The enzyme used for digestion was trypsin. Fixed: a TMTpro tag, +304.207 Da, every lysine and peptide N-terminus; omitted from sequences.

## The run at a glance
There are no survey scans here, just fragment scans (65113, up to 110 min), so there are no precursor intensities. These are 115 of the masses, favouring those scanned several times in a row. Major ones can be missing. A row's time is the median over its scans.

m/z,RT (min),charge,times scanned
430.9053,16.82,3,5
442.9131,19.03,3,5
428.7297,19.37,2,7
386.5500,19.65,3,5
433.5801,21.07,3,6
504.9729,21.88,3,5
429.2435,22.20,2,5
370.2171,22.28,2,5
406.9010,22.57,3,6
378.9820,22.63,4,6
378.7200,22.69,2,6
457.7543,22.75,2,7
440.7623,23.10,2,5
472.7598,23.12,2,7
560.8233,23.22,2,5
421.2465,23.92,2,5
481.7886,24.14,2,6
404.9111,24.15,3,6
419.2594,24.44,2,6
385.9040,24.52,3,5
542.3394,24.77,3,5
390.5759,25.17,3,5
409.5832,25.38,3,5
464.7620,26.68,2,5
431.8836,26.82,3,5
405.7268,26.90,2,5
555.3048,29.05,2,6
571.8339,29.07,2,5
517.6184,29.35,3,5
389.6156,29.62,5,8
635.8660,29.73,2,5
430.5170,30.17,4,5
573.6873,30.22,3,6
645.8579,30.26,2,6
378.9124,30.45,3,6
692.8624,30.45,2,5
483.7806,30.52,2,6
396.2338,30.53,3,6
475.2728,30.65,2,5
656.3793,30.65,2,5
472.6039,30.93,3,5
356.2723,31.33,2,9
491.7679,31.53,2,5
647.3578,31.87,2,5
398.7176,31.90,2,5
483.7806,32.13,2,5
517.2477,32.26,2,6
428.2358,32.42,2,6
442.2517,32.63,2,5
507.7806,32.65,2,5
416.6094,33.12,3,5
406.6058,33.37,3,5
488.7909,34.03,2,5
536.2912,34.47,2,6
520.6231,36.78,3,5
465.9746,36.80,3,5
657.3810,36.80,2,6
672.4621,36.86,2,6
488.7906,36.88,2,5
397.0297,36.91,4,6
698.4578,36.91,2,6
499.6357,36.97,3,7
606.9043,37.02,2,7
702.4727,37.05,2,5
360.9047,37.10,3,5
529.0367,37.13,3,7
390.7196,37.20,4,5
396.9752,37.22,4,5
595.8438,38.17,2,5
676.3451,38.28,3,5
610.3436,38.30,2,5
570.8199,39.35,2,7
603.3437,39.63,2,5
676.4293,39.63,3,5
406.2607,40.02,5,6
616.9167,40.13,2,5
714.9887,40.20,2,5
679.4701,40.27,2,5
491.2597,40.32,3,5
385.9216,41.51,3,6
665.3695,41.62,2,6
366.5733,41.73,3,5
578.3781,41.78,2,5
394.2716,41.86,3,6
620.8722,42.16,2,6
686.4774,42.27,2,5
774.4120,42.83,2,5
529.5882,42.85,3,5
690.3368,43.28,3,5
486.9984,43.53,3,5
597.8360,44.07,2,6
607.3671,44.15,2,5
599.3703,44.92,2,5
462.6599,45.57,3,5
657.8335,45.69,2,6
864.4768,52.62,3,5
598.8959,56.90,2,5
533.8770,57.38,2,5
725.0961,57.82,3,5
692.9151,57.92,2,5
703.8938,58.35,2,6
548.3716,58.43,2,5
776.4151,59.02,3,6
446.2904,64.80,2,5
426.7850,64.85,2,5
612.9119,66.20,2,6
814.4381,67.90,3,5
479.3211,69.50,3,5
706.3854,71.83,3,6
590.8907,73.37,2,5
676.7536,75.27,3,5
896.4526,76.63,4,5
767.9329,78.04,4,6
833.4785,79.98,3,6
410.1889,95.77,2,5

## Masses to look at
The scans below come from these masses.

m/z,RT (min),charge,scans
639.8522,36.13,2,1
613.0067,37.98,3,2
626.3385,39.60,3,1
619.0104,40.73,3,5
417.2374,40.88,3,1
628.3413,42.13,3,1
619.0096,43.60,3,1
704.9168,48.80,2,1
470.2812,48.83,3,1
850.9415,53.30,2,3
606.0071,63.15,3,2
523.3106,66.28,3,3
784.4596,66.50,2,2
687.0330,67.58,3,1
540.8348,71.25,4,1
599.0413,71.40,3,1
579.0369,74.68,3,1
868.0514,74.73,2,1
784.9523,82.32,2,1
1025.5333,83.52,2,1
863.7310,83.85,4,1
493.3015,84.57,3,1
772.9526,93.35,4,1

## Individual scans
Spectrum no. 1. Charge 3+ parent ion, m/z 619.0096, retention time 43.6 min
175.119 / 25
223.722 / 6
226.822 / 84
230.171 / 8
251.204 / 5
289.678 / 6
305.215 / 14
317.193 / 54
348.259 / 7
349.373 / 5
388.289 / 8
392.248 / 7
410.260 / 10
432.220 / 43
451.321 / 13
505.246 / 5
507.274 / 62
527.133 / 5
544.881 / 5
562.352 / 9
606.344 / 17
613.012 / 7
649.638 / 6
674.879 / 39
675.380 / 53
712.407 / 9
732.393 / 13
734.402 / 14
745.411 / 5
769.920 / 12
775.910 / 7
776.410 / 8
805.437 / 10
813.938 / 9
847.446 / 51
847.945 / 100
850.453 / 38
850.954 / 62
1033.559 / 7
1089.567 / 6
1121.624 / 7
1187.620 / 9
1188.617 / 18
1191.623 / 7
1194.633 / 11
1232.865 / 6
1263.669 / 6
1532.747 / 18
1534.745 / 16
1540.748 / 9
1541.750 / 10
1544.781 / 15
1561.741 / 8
Identified fragments:
y1 175.119
y3 317.193
y4 432.220
y8 1121.624
y10++ 674.879
y11++ 732.393
b1 392.248
b2 507.274
b3 606.344
b4 734.402
b5 805.437
b8++ 712.407
b9++ 769.920
y7-NH3 1033.559
prec-H2O+++ 613.012
whole tag 305.215
y10++ isotope 675.380
Best hit: SDVQAAKDDAAR
Confidence in the match: 0.99
Other candidates: none found

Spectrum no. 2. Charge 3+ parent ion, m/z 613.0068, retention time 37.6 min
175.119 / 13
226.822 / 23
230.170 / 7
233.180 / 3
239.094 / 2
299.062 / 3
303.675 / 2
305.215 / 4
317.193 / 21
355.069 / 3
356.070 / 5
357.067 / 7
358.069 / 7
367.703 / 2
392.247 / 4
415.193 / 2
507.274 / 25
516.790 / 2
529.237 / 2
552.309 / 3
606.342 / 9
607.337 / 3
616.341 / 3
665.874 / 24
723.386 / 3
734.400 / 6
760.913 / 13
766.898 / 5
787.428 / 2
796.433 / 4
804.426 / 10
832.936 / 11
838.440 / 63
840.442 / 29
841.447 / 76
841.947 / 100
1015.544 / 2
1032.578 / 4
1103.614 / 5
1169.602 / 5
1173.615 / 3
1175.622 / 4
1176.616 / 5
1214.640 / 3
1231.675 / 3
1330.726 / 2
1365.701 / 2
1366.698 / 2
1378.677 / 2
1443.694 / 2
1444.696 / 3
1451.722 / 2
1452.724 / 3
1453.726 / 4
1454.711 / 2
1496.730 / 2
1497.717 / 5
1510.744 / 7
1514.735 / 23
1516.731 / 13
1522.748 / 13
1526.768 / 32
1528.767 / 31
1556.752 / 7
Against scan 1, this peptide measures about 18.01 Da lighter. Shared peaks include that scan's b1, b2, b3, b4, y1 and y3. Moved by the same mass, divided by the ion's charge: scan 1's b9++ to 760.913, y8 to 1103.614, y10++ to 665.874, y11++ to 723.386.
Identified fragments:
y1 175.119
y3 317.193
y5 529.237
y7 1032.578
y7++ 516.790
y8 1103.614
y8++ 552.309
y9 1231.675
y9++ 616.341
y10++ 665.874
y11++ 723.386
b1 392.247
b2 507.274
b3 606.342
b4 734.400
b9++ 760.913
b10++ 796.433
y4-NH3 415.193
y7-NH3 1015.544
y9-NH3 1214.640
b5-H2O 787.428
prec-NH3+++ 607.337
whole tag 305.215
Best hit: SDVQAAKD[Dehydrated]DAAR
Confidence in the match: 0.80
Other candidates: SDVQAAKDD[Dehydrated]AAR (confidence 0.10)
The doubt is over which residue is modified.

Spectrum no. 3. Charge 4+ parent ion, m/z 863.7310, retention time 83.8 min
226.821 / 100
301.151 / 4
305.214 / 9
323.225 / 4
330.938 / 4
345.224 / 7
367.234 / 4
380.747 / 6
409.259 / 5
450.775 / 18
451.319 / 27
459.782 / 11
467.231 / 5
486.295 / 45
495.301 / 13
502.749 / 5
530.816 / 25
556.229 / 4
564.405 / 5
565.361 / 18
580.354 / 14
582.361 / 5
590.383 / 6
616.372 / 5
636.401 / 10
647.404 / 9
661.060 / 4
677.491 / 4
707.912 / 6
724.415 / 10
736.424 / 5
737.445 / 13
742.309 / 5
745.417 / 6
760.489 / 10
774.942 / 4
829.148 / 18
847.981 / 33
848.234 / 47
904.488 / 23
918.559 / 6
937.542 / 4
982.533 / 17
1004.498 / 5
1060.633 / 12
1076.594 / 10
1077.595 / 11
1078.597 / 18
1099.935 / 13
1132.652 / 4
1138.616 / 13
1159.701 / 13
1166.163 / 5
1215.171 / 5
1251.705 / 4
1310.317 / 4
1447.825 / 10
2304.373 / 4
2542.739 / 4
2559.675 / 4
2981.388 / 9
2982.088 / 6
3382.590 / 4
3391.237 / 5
Identified fragments:
y1 451.319
y2 565.361
y3 636.401
y4 737.445
y7 982.533
y9 1138.616
y10 1251.705
y12 1447.825
y12++ 724.415
b3 590.383
b4 647.404
b5 760.489
b7 918.559
b9 1060.633
b10 1159.701
int. GTAA 301.151
int. PVLG 367.234
whole tag 305.214
Best hit: TALGLGTAAVATTGSASGNVPVLGVGGMTANK
Confidence in the match: 0.90
Other candidates: none found

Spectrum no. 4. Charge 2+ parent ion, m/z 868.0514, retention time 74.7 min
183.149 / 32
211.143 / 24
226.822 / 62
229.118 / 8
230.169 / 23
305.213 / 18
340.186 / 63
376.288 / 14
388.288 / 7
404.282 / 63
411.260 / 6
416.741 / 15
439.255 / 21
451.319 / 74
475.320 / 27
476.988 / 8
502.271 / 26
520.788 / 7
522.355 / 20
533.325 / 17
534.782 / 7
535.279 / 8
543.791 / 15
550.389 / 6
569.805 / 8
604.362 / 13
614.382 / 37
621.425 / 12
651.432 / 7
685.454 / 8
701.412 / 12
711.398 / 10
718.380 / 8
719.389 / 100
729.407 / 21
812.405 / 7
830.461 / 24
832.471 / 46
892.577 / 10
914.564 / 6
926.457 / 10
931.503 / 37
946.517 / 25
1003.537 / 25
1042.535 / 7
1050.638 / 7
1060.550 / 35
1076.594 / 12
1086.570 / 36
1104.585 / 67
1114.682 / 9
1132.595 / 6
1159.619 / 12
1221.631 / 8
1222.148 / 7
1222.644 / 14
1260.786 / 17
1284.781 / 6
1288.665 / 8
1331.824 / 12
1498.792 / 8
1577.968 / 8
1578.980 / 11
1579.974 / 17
Identified fragments:
y1 451.319
y2 522.355
y3 621.425
y6 892.577
y8 1050.638
y10 1260.786
y11 1331.824
b1 404.282
b2 475.320
b4 685.454
b7 914.564
b9 1114.682
b11 1284.781
a1 376.288
whole tag 305.213
Best hit: VAPISAASIVAK
Confidence in the match: 0.99
Other candidates: none found

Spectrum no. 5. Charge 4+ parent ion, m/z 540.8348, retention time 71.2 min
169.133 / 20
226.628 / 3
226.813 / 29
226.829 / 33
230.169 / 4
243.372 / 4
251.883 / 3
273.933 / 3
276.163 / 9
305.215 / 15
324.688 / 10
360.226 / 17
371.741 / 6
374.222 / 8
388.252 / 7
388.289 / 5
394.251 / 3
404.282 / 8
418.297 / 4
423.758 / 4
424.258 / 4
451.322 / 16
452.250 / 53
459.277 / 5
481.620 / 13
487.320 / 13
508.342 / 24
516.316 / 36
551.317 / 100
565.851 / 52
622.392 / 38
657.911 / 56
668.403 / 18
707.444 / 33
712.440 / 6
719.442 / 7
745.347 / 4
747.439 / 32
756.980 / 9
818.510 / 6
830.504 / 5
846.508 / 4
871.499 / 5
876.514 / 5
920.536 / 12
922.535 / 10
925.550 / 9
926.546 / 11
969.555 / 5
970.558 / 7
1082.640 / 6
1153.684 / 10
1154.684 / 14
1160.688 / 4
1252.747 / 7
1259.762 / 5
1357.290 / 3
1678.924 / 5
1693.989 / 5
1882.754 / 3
Identified fragments:
y1 451.322
y2 508.342
y5 818.510
y7++ 516.316
y8++ 565.851
y9++ 622.392
y10++ 657.911
y11++ 707.444
y12++ 756.980
b1 452.250
b2 551.317
b4 747.439
b5 846.508
b2-CH4SO 487.320
a1 424.258
a4 719.442
whole tag 305.215
Best hit: M[Oxidation]VPVVALVGRPNVGK
Confidence in the match: 0.99
Other candidates: none found

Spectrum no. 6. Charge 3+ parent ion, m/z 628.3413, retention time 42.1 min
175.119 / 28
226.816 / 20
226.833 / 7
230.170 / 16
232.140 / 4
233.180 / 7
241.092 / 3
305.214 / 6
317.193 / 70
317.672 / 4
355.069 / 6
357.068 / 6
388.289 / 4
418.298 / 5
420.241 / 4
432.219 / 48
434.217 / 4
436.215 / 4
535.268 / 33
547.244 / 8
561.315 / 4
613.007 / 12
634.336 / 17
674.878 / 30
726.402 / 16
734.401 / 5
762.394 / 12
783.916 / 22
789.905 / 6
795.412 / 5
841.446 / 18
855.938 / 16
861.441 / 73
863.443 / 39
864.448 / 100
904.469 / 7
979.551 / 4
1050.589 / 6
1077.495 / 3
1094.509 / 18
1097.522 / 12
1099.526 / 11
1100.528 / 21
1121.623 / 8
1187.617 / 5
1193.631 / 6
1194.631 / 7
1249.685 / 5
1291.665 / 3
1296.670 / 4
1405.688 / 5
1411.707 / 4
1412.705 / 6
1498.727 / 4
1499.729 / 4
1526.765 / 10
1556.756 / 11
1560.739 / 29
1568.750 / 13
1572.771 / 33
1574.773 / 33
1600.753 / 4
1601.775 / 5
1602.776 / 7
Relative to scan 1, the neutral mass is about 28.00 Da heavier. The peaks in common include that scan's y1, y3, y4, y8 and y10++. Moved by the same mass, divided by the ion's charge: that scan's b1 to 420.241, b2 to 535.268, b3 to 634.336, b4 to 762.394, b8++ to 726.402.
Identified fragments:
y1 175.119
y3 317.193
y4 432.219
y5 547.244
y6 979.551
y7 1050.589
y8 1121.623
y8++ 561.315
y9 1249.685
y10++ 674.878
b1 420.241
b2 535.268
b3 634.336
b4 762.394
b6 904.469
b8++ 726.402
b9++ 783.916
a4 734.401
whole tag 305.214
Best hit: S[Formyl]DVQAAKDDAAR
Confidence in the match: 0.90
Other candidates: none found

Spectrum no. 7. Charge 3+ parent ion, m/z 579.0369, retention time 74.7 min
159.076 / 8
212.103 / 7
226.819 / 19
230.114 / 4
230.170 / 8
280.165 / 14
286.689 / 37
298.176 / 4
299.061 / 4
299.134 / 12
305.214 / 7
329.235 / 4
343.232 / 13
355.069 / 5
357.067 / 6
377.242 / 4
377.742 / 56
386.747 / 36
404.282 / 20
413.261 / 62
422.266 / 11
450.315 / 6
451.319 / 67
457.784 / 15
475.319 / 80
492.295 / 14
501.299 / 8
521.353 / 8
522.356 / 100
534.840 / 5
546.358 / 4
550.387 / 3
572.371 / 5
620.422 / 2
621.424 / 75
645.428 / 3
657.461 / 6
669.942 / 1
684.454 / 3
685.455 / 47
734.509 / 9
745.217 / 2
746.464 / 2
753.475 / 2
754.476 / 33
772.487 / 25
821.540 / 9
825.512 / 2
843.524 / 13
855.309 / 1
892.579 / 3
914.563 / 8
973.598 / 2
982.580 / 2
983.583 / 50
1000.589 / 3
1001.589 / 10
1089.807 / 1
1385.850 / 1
The same neutral mass as scan 4, at another charge and at about the same time. The peaks in common include that scan's b1, b2, b4, b7, y1, y2, y3 and y6.
Identified fragments:
y1 451.319
y2 522.356
y3 621.424
y4 734.509
y5 821.540
y6 892.579
b1 404.282
b2 475.319
b3 572.371
b4 685.455
b5 772.487
b6 843.524
b7 914.563
b8 1001.589
b5-H2O 754.476
b6-H2O 825.512
b8-H2O 983.583
a4 657.461
a8 973.598
int. SA 159.076
int. SAA-H2O 212.103
int. SAA 230.114
int. PIS-H2O 280.165
int. PIS 298.176
whole tag 305.214
Best hit: VAPISAASIVAK
Confidence in the match: 0.99
Other candidates: none found

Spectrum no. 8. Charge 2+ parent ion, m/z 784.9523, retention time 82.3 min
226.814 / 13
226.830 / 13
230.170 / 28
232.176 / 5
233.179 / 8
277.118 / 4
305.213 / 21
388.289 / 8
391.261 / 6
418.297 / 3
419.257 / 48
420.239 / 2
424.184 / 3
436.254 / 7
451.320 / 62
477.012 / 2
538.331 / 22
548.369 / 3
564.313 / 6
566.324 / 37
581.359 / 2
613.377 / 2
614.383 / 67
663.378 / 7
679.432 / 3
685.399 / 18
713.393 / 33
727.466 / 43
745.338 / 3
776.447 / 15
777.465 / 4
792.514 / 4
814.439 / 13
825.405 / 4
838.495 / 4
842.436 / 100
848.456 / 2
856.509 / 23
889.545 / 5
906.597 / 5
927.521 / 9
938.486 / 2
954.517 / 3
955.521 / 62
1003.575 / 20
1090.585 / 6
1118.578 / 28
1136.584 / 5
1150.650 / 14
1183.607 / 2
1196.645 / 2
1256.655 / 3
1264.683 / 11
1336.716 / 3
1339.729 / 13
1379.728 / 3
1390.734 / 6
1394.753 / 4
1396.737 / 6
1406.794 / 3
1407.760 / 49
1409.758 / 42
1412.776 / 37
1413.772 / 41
Identified fragments:
y1 451.320
y2 614.383
y3 727.466
y4 856.509
y5 1003.575
y6 1150.650
b1 419.257
b2 566.324
b3 713.393
b4 842.436
b5 955.521
b6 1118.578
y4-H2O 838.495
b4-NH3 825.405
b5-NH3 938.486
a1 391.261
a2 538.331
a3 685.399
a4 814.439
a5 927.521
a6 1090.585
int. FE 277.118
int. FFE 424.184
whole tag 305.213
Best hit: NFFEIYK
Confidence in the match: 0.99
Other candidates: none found

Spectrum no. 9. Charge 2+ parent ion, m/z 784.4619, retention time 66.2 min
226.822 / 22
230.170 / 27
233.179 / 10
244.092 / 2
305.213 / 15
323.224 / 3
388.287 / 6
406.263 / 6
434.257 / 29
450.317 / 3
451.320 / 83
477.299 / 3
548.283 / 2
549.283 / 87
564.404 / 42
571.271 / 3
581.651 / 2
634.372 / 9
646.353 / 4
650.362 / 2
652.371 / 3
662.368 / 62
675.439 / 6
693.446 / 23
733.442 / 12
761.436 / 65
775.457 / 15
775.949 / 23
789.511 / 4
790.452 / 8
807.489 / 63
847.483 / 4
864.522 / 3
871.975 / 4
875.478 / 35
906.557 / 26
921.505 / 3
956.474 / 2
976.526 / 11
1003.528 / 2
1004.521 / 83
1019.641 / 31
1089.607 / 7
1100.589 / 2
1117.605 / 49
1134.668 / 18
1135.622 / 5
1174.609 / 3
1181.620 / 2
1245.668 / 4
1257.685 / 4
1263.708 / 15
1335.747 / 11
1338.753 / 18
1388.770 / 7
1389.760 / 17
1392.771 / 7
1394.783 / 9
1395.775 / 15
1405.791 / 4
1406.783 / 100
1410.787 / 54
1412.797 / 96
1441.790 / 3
Identified fragments:
y1 451.320
y2 564.404
y3 693.446
y4 807.489
y5 906.557
y6 1019.641
y7 1134.668
b1 434.257
b2 549.283
b3 662.368
b4 761.436
b5 875.478
b6 1004.521
b7 1117.605
y3-H2O 675.439
a1 406.263
a3 634.372
a4 733.442
a5 847.483
a6 976.526
a7 1089.607
prec-H2O++ 775.457
prec-NH3++ 775.949
int. NE 244.092
whole tag 305.213
Best hit: EDLVNEIK
Confidence in the match: 0.99
Other candidates: none found

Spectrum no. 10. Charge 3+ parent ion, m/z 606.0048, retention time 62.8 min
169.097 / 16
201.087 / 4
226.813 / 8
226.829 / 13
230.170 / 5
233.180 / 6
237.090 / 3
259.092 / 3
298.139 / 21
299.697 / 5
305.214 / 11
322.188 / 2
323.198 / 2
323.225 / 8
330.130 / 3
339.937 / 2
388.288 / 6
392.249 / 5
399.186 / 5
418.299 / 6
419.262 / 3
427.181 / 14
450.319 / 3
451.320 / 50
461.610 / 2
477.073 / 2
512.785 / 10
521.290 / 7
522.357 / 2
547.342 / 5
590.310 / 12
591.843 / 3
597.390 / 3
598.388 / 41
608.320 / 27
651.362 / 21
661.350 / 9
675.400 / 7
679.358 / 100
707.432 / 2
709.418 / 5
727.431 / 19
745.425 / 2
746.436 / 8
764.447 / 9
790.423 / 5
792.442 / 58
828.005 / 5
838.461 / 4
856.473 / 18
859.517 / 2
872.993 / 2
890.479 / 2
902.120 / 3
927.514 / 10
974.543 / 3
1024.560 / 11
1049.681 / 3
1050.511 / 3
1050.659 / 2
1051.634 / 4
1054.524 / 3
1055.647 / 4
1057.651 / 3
Identified fragments:
y1 451.320
y2 598.388
y2++ 299.697
y3 727.431
y4 856.473
y5 927.514
y6 1024.560
y6++ 512.785
b1 392.249
b2 521.290
b3 608.320
b4 679.358
b5 792.442
y3-H2O 709.418
y4-H2O 838.461
b3-H2O 590.310
b4-H2O 661.350
a4 651.362
a5 764.447
int. PA 169.097
int. AE 201.087
int. EQ[Deamidated] 259.092
int. PAE 298.139
int. AEQ[Deamidated] 330.130
int. PAEQ[Deamidated] 427.181
whole tag 305.214
Best hit: SESAIPAEQ[Deamidated]FK
Confidence in the match: 0.99
Other candidates: none found

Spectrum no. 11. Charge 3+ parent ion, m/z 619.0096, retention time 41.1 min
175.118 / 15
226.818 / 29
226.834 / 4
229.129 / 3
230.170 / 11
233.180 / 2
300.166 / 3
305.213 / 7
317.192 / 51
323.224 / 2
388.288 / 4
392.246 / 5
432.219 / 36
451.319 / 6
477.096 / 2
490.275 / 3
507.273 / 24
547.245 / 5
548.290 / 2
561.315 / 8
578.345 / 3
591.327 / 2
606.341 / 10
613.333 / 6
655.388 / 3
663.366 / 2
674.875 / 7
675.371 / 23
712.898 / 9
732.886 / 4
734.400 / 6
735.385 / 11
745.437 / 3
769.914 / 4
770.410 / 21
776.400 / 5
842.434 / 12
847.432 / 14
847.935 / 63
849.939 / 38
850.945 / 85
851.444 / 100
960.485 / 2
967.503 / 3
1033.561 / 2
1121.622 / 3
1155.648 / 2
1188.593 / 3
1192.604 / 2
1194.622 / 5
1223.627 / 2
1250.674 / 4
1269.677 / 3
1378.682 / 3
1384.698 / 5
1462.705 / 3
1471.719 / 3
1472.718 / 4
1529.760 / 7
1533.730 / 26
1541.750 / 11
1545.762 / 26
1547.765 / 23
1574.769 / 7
Same precursor as scan 1, but 3 min earlier. Recurring here: scan 1's b3, b4, b9++, y1, y3, y4, y8 and y10++.
Identified fragments:
y1 175.118
y3 317.192
y4 432.219
y5 547.245
y6++ 490.275
y8 1121.622
y8++ 561.315
y10++ 674.875
b1 392.246
b2 507.273
b3 606.341
b4 734.400
b9++ 769.914
y2-NH3 229.129
y3-NH3 300.166
y7-NH3 1033.561
a3 578.345
prec-NH3+++ 613.333
int. KDD 663.366
whole tag 305.213
Best hit: SDVQAAKDDAAR
Confidence in the match: 0.99
Other candidates: none found

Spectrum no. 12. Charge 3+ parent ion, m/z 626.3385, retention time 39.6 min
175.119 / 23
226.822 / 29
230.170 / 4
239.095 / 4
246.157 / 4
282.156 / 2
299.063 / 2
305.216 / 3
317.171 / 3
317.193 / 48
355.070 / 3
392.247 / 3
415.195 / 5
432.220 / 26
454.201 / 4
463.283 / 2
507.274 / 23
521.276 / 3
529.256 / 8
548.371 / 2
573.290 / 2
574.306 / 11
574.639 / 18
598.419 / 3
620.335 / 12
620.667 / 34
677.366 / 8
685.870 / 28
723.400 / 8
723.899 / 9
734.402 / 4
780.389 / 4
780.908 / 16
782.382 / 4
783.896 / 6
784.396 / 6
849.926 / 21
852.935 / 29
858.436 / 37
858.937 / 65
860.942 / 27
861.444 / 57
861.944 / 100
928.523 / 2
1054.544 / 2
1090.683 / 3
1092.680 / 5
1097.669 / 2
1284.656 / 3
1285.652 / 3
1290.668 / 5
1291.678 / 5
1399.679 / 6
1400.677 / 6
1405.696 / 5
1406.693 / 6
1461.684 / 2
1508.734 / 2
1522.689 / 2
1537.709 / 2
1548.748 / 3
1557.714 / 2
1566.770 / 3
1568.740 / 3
Relative to scan 1, this peptide measures about 21.99 Da heavier. Recurring here: that scan's b1, b2, b4, y1, y3 and y4. Shifted by that mass, divided by the ion's charge: scan 1's b8++ to 723.400, b9++ to 780.908, y10++ to 685.870.
Identified fragments:
y1 175.119
y2 246.157
y3 317.193
y4 432.220
y10++ 685.870
b1 392.247
b2 507.274
b4 734.402
b8++ 723.400
b9++ 780.908
y4-NH3 415.195
prec-H2O+++ 620.335
prec-NH3+++ 620.667
whole tag 305.216
b8++ isotope 723.899
Best hit: SDVQAAKDDAAR plus a sodium ion in place of a proton (+21.982 Da), site not determined
Confidence in the match: 0.90
Other candidates: none found

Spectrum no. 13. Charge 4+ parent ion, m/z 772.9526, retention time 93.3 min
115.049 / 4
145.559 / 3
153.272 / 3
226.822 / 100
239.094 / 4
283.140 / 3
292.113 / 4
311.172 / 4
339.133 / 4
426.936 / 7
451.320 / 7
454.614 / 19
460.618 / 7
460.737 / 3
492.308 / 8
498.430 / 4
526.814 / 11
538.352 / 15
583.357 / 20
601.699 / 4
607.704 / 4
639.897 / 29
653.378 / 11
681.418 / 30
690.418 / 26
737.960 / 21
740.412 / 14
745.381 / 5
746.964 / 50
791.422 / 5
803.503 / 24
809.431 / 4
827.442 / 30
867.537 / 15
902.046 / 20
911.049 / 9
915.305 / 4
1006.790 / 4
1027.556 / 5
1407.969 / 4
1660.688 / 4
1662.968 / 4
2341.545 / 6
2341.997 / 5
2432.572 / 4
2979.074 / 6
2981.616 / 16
Identified fragments:
y1 451.320
y2 538.352
y3 653.378
y4 740.412
y5 827.442
y7 1027.556
b4++ 526.814
b5++ 583.357
b6++ 639.897
b7++ 690.418
b8++ 746.964
b9++ 803.503
b10++ 867.537
b11++ 911.049
y5-H2O 809.431
b7-H2O++ 681.418
b8-H2O++ 737.960
b11-H2O++ 902.046
Best hit: GEKEIITLIQSIQSISSDSK
Confidence in the match: 0.99
Other candidates: none found

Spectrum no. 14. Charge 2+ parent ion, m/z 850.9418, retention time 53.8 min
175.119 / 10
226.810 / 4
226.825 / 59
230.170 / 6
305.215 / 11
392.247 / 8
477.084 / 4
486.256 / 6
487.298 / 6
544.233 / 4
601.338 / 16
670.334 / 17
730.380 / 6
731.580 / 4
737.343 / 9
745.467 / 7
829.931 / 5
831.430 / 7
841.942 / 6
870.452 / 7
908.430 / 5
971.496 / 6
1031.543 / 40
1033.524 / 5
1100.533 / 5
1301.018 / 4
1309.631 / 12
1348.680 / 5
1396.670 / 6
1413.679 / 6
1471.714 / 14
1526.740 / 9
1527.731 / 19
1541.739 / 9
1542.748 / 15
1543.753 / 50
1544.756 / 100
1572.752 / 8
Identified fragments:
y1 175.119
y4 487.298
y5 601.338
y6 730.380
y7 831.430
y9 1031.543
y11 1309.631
b1 392.247
b3 670.334
b5 870.452
b6 971.496
b7 1100.533
b10 1413.679
b11 1526.740
b10-NH3 1396.670
prec-H2O++ 841.942
whole tag 305.215
Best hit: SYDSLTENQALR
Confidence in the match: 0.99
Other candidates: none found

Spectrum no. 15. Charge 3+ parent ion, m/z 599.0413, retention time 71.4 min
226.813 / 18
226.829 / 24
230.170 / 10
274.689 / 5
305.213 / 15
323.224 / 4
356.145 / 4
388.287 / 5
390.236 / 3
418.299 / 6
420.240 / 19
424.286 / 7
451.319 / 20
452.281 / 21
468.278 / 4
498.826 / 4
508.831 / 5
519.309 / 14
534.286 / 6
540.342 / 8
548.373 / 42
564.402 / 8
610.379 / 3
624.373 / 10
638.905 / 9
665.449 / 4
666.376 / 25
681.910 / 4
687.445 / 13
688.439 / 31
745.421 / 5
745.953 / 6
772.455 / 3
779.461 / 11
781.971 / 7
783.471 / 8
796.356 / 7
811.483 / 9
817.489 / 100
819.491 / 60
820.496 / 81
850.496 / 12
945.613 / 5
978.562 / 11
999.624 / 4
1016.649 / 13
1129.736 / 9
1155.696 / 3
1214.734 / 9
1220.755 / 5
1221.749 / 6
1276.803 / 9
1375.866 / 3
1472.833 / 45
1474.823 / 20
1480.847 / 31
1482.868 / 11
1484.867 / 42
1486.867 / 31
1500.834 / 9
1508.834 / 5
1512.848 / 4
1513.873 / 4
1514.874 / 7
Identified fragments:
y1 451.319
y2 548.373
y2++ 274.689
y5 945.613
y6 1016.649
y6++ 508.831
y7 1129.736
y8 1276.803
y8++ 638.905
y9 1375.866
y9++ 688.439
b1 420.240
b2 519.309
b3 666.376
b4 779.461
b5 850.496
b6 978.562
b8++ 624.373
y3-NH3 687.445
y6-NH3 999.624
whole tag 305.213
Best hit: DVFLAQIRPK
Confidence in the match: 0.99
Other candidates: none found

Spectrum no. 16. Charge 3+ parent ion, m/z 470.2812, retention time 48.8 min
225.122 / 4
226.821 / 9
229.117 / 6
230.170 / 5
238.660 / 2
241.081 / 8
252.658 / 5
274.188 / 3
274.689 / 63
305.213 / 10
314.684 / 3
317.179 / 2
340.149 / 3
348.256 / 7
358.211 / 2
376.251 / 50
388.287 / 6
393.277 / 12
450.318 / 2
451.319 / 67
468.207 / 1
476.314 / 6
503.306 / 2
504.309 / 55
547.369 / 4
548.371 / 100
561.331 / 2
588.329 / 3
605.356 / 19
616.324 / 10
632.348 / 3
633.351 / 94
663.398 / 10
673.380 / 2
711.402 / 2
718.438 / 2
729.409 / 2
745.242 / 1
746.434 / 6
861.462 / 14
Identified fragments:
y1 451.319
y2 548.371
y2++ 274.689
y3 663.398
b1 376.251
b2 504.309
b3 633.351
b4 746.434
b5 861.462
b3-NH3 616.324
b4-NH3 729.409
a1 348.256
a2 476.314
a3 605.356
a4 718.438
int. LD 229.117
whole tag 305.213
Best hit: AQELDPK
Confidence in the match: 0.99
Other candidates: none found

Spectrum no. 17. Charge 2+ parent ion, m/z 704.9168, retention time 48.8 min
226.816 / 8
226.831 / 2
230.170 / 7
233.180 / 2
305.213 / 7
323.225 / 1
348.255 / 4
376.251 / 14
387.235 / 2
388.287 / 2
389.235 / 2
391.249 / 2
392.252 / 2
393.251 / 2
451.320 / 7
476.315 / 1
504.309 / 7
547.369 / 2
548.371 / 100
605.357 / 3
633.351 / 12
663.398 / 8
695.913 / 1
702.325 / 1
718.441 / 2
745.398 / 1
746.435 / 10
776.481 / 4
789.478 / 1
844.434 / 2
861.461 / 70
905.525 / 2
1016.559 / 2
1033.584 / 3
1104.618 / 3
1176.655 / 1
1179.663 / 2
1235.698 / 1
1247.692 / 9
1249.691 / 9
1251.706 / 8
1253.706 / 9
Same neutral mass as scan 16, at another charge and at about the same time. The peaks in common include scan 16's b1, b2, b3, b4, b5, y1, y2 and y3.
Identified fragments:
y1 451.320
y2 548.371
y3 663.398
y4 776.481
y5 905.525
y6 1033.584
b1 376.251
b2 504.309
b3 633.351
b4 746.435
b5 861.461
y6-NH3 1016.559
b5-NH3 844.434
a1 348.255
a2 476.315
a3 605.357
a4 718.441
prec-H2O++ 695.913
whole tag 305.213
Best hit: AQELDPK
Confidence in the match: 0.99
Other candidates: none found

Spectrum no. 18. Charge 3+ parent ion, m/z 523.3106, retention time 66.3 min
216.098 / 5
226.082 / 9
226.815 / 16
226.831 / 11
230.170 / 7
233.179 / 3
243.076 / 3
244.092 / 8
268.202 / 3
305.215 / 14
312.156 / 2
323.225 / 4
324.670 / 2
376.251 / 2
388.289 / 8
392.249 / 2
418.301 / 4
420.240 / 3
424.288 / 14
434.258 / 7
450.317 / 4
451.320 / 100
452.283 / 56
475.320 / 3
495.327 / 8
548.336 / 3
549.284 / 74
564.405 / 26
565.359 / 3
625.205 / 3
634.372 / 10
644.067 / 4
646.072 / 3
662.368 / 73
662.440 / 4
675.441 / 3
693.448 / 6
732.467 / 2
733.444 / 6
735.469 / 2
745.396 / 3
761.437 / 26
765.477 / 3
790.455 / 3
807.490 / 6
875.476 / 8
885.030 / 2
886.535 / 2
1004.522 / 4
The same neutral mass as scan 9, at another charge and at about the same time. Shared peaks include that scan's b3, b4, b5, b6, y1, y2, y3 and y4.
Identified fragments:
y1 451.320
y2 564.405
y3 693.448
y4 807.490
b1 434.258
b2 549.284
b3 662.368
b4 761.437
b5 875.476
b6 1004.522
y3-H2O 675.441
a3 634.372
a4 733.444
int. NE-CO 216.098
int. NE-H2O 226.082
int. NE 244.092
whole tag 305.215
Best hit: EDLVNEIK
Confidence in the match: 0.99
Other candidates: none found

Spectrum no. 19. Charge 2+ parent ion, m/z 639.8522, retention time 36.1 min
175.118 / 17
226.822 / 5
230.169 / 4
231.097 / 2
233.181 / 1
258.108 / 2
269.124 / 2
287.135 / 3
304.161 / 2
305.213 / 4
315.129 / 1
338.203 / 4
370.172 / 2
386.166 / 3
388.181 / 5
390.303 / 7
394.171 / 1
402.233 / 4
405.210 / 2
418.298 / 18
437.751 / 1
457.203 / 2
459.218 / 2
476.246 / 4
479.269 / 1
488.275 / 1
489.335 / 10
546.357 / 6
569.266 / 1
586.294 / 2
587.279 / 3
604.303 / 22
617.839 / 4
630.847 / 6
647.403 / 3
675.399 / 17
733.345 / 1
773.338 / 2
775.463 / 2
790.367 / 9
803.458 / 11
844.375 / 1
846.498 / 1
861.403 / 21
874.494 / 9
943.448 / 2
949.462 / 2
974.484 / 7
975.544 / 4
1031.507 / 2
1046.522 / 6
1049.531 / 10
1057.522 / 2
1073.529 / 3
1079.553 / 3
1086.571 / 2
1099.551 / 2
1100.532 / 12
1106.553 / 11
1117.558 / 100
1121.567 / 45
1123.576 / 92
Identified fragments:
y1 175.118
y2 304.161
y3 405.210
y4 476.246
y5 604.303
y6 733.345
y7 790.367
y8 861.403
b1 418.298
b2 489.335
b3 546.357
b4 675.399
b5 803.458
b6 874.494
b7 975.544
y2-NH3 287.135
y3-NH3 388.181
y4-NH3 459.218
y5-H2O 586.294
y5-NH3 587.279
y7-NH3 773.338
y8-NH3 844.375
b8-H2O 1086.571
a1 390.303
a4 647.403
a5 775.463
a6 846.498
prec-H2O++ 630.847
int. AGE 258.108
int. GEQ 315.129
int. AGEQ 386.166
whole tag 305.213
Best hit: LAGEQATER
Confidence in the match: 0.99
Other candidates: none found

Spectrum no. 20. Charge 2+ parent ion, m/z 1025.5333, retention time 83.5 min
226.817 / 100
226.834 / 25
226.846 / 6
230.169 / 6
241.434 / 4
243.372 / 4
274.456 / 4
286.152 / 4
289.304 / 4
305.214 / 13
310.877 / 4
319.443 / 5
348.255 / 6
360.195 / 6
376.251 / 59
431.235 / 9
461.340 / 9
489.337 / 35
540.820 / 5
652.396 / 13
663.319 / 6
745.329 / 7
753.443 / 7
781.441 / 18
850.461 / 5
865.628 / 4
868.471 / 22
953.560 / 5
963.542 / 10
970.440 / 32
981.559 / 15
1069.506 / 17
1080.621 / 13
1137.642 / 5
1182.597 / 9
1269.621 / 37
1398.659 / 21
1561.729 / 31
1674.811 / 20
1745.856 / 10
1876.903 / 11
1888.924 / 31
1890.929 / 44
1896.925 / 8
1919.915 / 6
Identified fragments:
y3 360.195
y4 431.235
y6 663.319
y9 970.440
y10 1069.506
y11 1182.597
y12 1269.621
y13 1398.659
y14 1561.729
y15 1674.811
b1 376.251
b2 489.337
b3 652.396
b4 781.441
b5 868.471
b6 981.559
b7 1080.621
b8 1137.642
y2-NH3 286.152
b5-H2O 850.461
b6-H2O 963.542
a1 348.255
a2 461.340
a4 753.443
a6 953.560
whole tag 305.214
Best hit: AIYESLVGSYMTAGQR
Confidence in the match: 0.99
Other candidates: none found

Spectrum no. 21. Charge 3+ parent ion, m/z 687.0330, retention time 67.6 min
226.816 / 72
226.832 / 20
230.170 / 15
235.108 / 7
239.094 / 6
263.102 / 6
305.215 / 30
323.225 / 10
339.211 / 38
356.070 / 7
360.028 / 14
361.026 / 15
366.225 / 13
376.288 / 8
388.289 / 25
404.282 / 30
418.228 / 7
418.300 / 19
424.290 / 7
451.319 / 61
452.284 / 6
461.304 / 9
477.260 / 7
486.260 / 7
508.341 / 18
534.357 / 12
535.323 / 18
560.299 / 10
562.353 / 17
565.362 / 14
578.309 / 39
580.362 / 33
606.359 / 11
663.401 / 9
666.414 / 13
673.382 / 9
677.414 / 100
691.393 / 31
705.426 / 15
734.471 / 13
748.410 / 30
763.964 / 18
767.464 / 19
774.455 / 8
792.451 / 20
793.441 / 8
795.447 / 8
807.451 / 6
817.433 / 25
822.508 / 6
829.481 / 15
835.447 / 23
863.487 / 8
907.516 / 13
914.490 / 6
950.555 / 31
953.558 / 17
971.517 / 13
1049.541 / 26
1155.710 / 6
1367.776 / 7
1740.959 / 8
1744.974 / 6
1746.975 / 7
Identified fragments:
y1 451.319
y2 580.362
y3 677.414
y3++ 339.211
b3 578.309
b4 691.393
b5 748.410
b6 835.447
b8 1049.541
y2-H2O 562.353
b3-H2O 560.299
b4-H2O 673.382
b6-H2O 817.433
a4 663.401
a6 807.451
int. DF-CO 235.108
int. DF 263.102
whole tag 305.215
Best hit: GESIGSVDFADPEK
Confidence in the match: 0.99
Other candidates: none found

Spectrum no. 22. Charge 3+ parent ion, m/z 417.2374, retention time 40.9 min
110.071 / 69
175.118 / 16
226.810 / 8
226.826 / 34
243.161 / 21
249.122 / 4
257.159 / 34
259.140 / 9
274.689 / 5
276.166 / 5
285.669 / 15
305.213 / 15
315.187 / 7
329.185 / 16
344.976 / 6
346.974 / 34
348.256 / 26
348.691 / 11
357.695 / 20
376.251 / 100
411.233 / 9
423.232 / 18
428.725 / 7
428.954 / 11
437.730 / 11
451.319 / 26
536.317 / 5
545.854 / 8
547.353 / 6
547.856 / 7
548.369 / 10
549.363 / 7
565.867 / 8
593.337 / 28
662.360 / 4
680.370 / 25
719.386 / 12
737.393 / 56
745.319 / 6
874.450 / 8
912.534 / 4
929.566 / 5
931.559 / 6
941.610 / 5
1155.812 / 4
Identified fragments:
y1 175.118
y2 276.166
y3 423.232
y4 536.317
y5 593.337
y6 680.370
y7 737.393
y8 874.450
y8++ 437.730
b1 376.251
b2++ 257.159
b3++ 285.669
b4++ 329.185
b5++ 357.695
y2-NH3 259.140
y6-H2O 662.360
y7-H2O 719.386
y8-H2O++ 428.725
b5-H2O++ 348.691
a1 348.256
prec-H2O+++ 411.233
int. FT 249.122
imm H 110.071
whole tag 305.213
Best hit: AHGSGLFTR
Confidence in the match: 0.99
Other candidates: none found

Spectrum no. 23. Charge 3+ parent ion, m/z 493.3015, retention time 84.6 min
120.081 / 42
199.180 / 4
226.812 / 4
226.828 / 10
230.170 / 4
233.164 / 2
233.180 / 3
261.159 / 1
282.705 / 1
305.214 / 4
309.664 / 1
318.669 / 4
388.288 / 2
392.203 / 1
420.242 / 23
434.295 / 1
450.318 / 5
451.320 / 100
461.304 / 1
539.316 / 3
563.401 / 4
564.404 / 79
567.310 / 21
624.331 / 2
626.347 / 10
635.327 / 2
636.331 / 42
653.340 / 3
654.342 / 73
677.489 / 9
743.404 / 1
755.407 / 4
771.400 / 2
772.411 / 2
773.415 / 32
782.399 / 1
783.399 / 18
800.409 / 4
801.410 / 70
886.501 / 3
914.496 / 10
Identified fragments:
y1 451.320
y2 564.404
y2++ 282.705
y3 677.489
b1 420.242
b2 567.310
b3 654.342
b4 801.410
b5 914.496
y1-NH3 434.295
b3-H2O 636.331
b4-H2O 783.399
a2 539.316
a3 626.347
a4 773.415
a5 886.501
int. FI-CO 233.164
int. FI 261.159
imm F 120.081
whole tag 305.214
Best hit: DFSFIIK
Confidence in the match: 0.99
Other candidates: none found

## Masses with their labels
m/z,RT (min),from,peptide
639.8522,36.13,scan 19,LAGEQATER
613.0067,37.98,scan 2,SDVQAAKD[Dehydrated]DAAR (site uncertain)
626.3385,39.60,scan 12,SDVQAAKDDAAR + a sodium ion in place of a proton (+21.982 Da) (site open)
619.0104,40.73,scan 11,SDVQAAKDDAAR
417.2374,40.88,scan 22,AHGSGLFTR
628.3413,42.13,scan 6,S[Formyl]DVQAAKDDAAR
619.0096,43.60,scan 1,SDVQAAKDDAAR
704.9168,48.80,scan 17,AQELDPK
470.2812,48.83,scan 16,AQELDPK
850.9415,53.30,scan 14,SYDSLTENQALR
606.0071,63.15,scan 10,SESAIPAEQ[Deamidated]FK
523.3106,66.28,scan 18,EDLVNEIK
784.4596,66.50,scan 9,EDLVNEIK
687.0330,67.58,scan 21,GESIGSVDFADPEK
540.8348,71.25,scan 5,M[Oxidation]VPVVALVGRPNVGK
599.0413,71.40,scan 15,DVFLAQIRPK
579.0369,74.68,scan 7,VAPISAASIVAK
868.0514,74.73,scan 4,VAPISAASIVAK
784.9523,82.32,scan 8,NFFEIYK
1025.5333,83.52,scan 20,AIYESLVGSYMTAGQR
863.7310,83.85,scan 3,TALGLGTAAVATTGSASGNVPVLGVGGMTANK
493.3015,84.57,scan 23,DFSFIIK
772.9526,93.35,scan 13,GEKEIITLIQSIQSISSDSK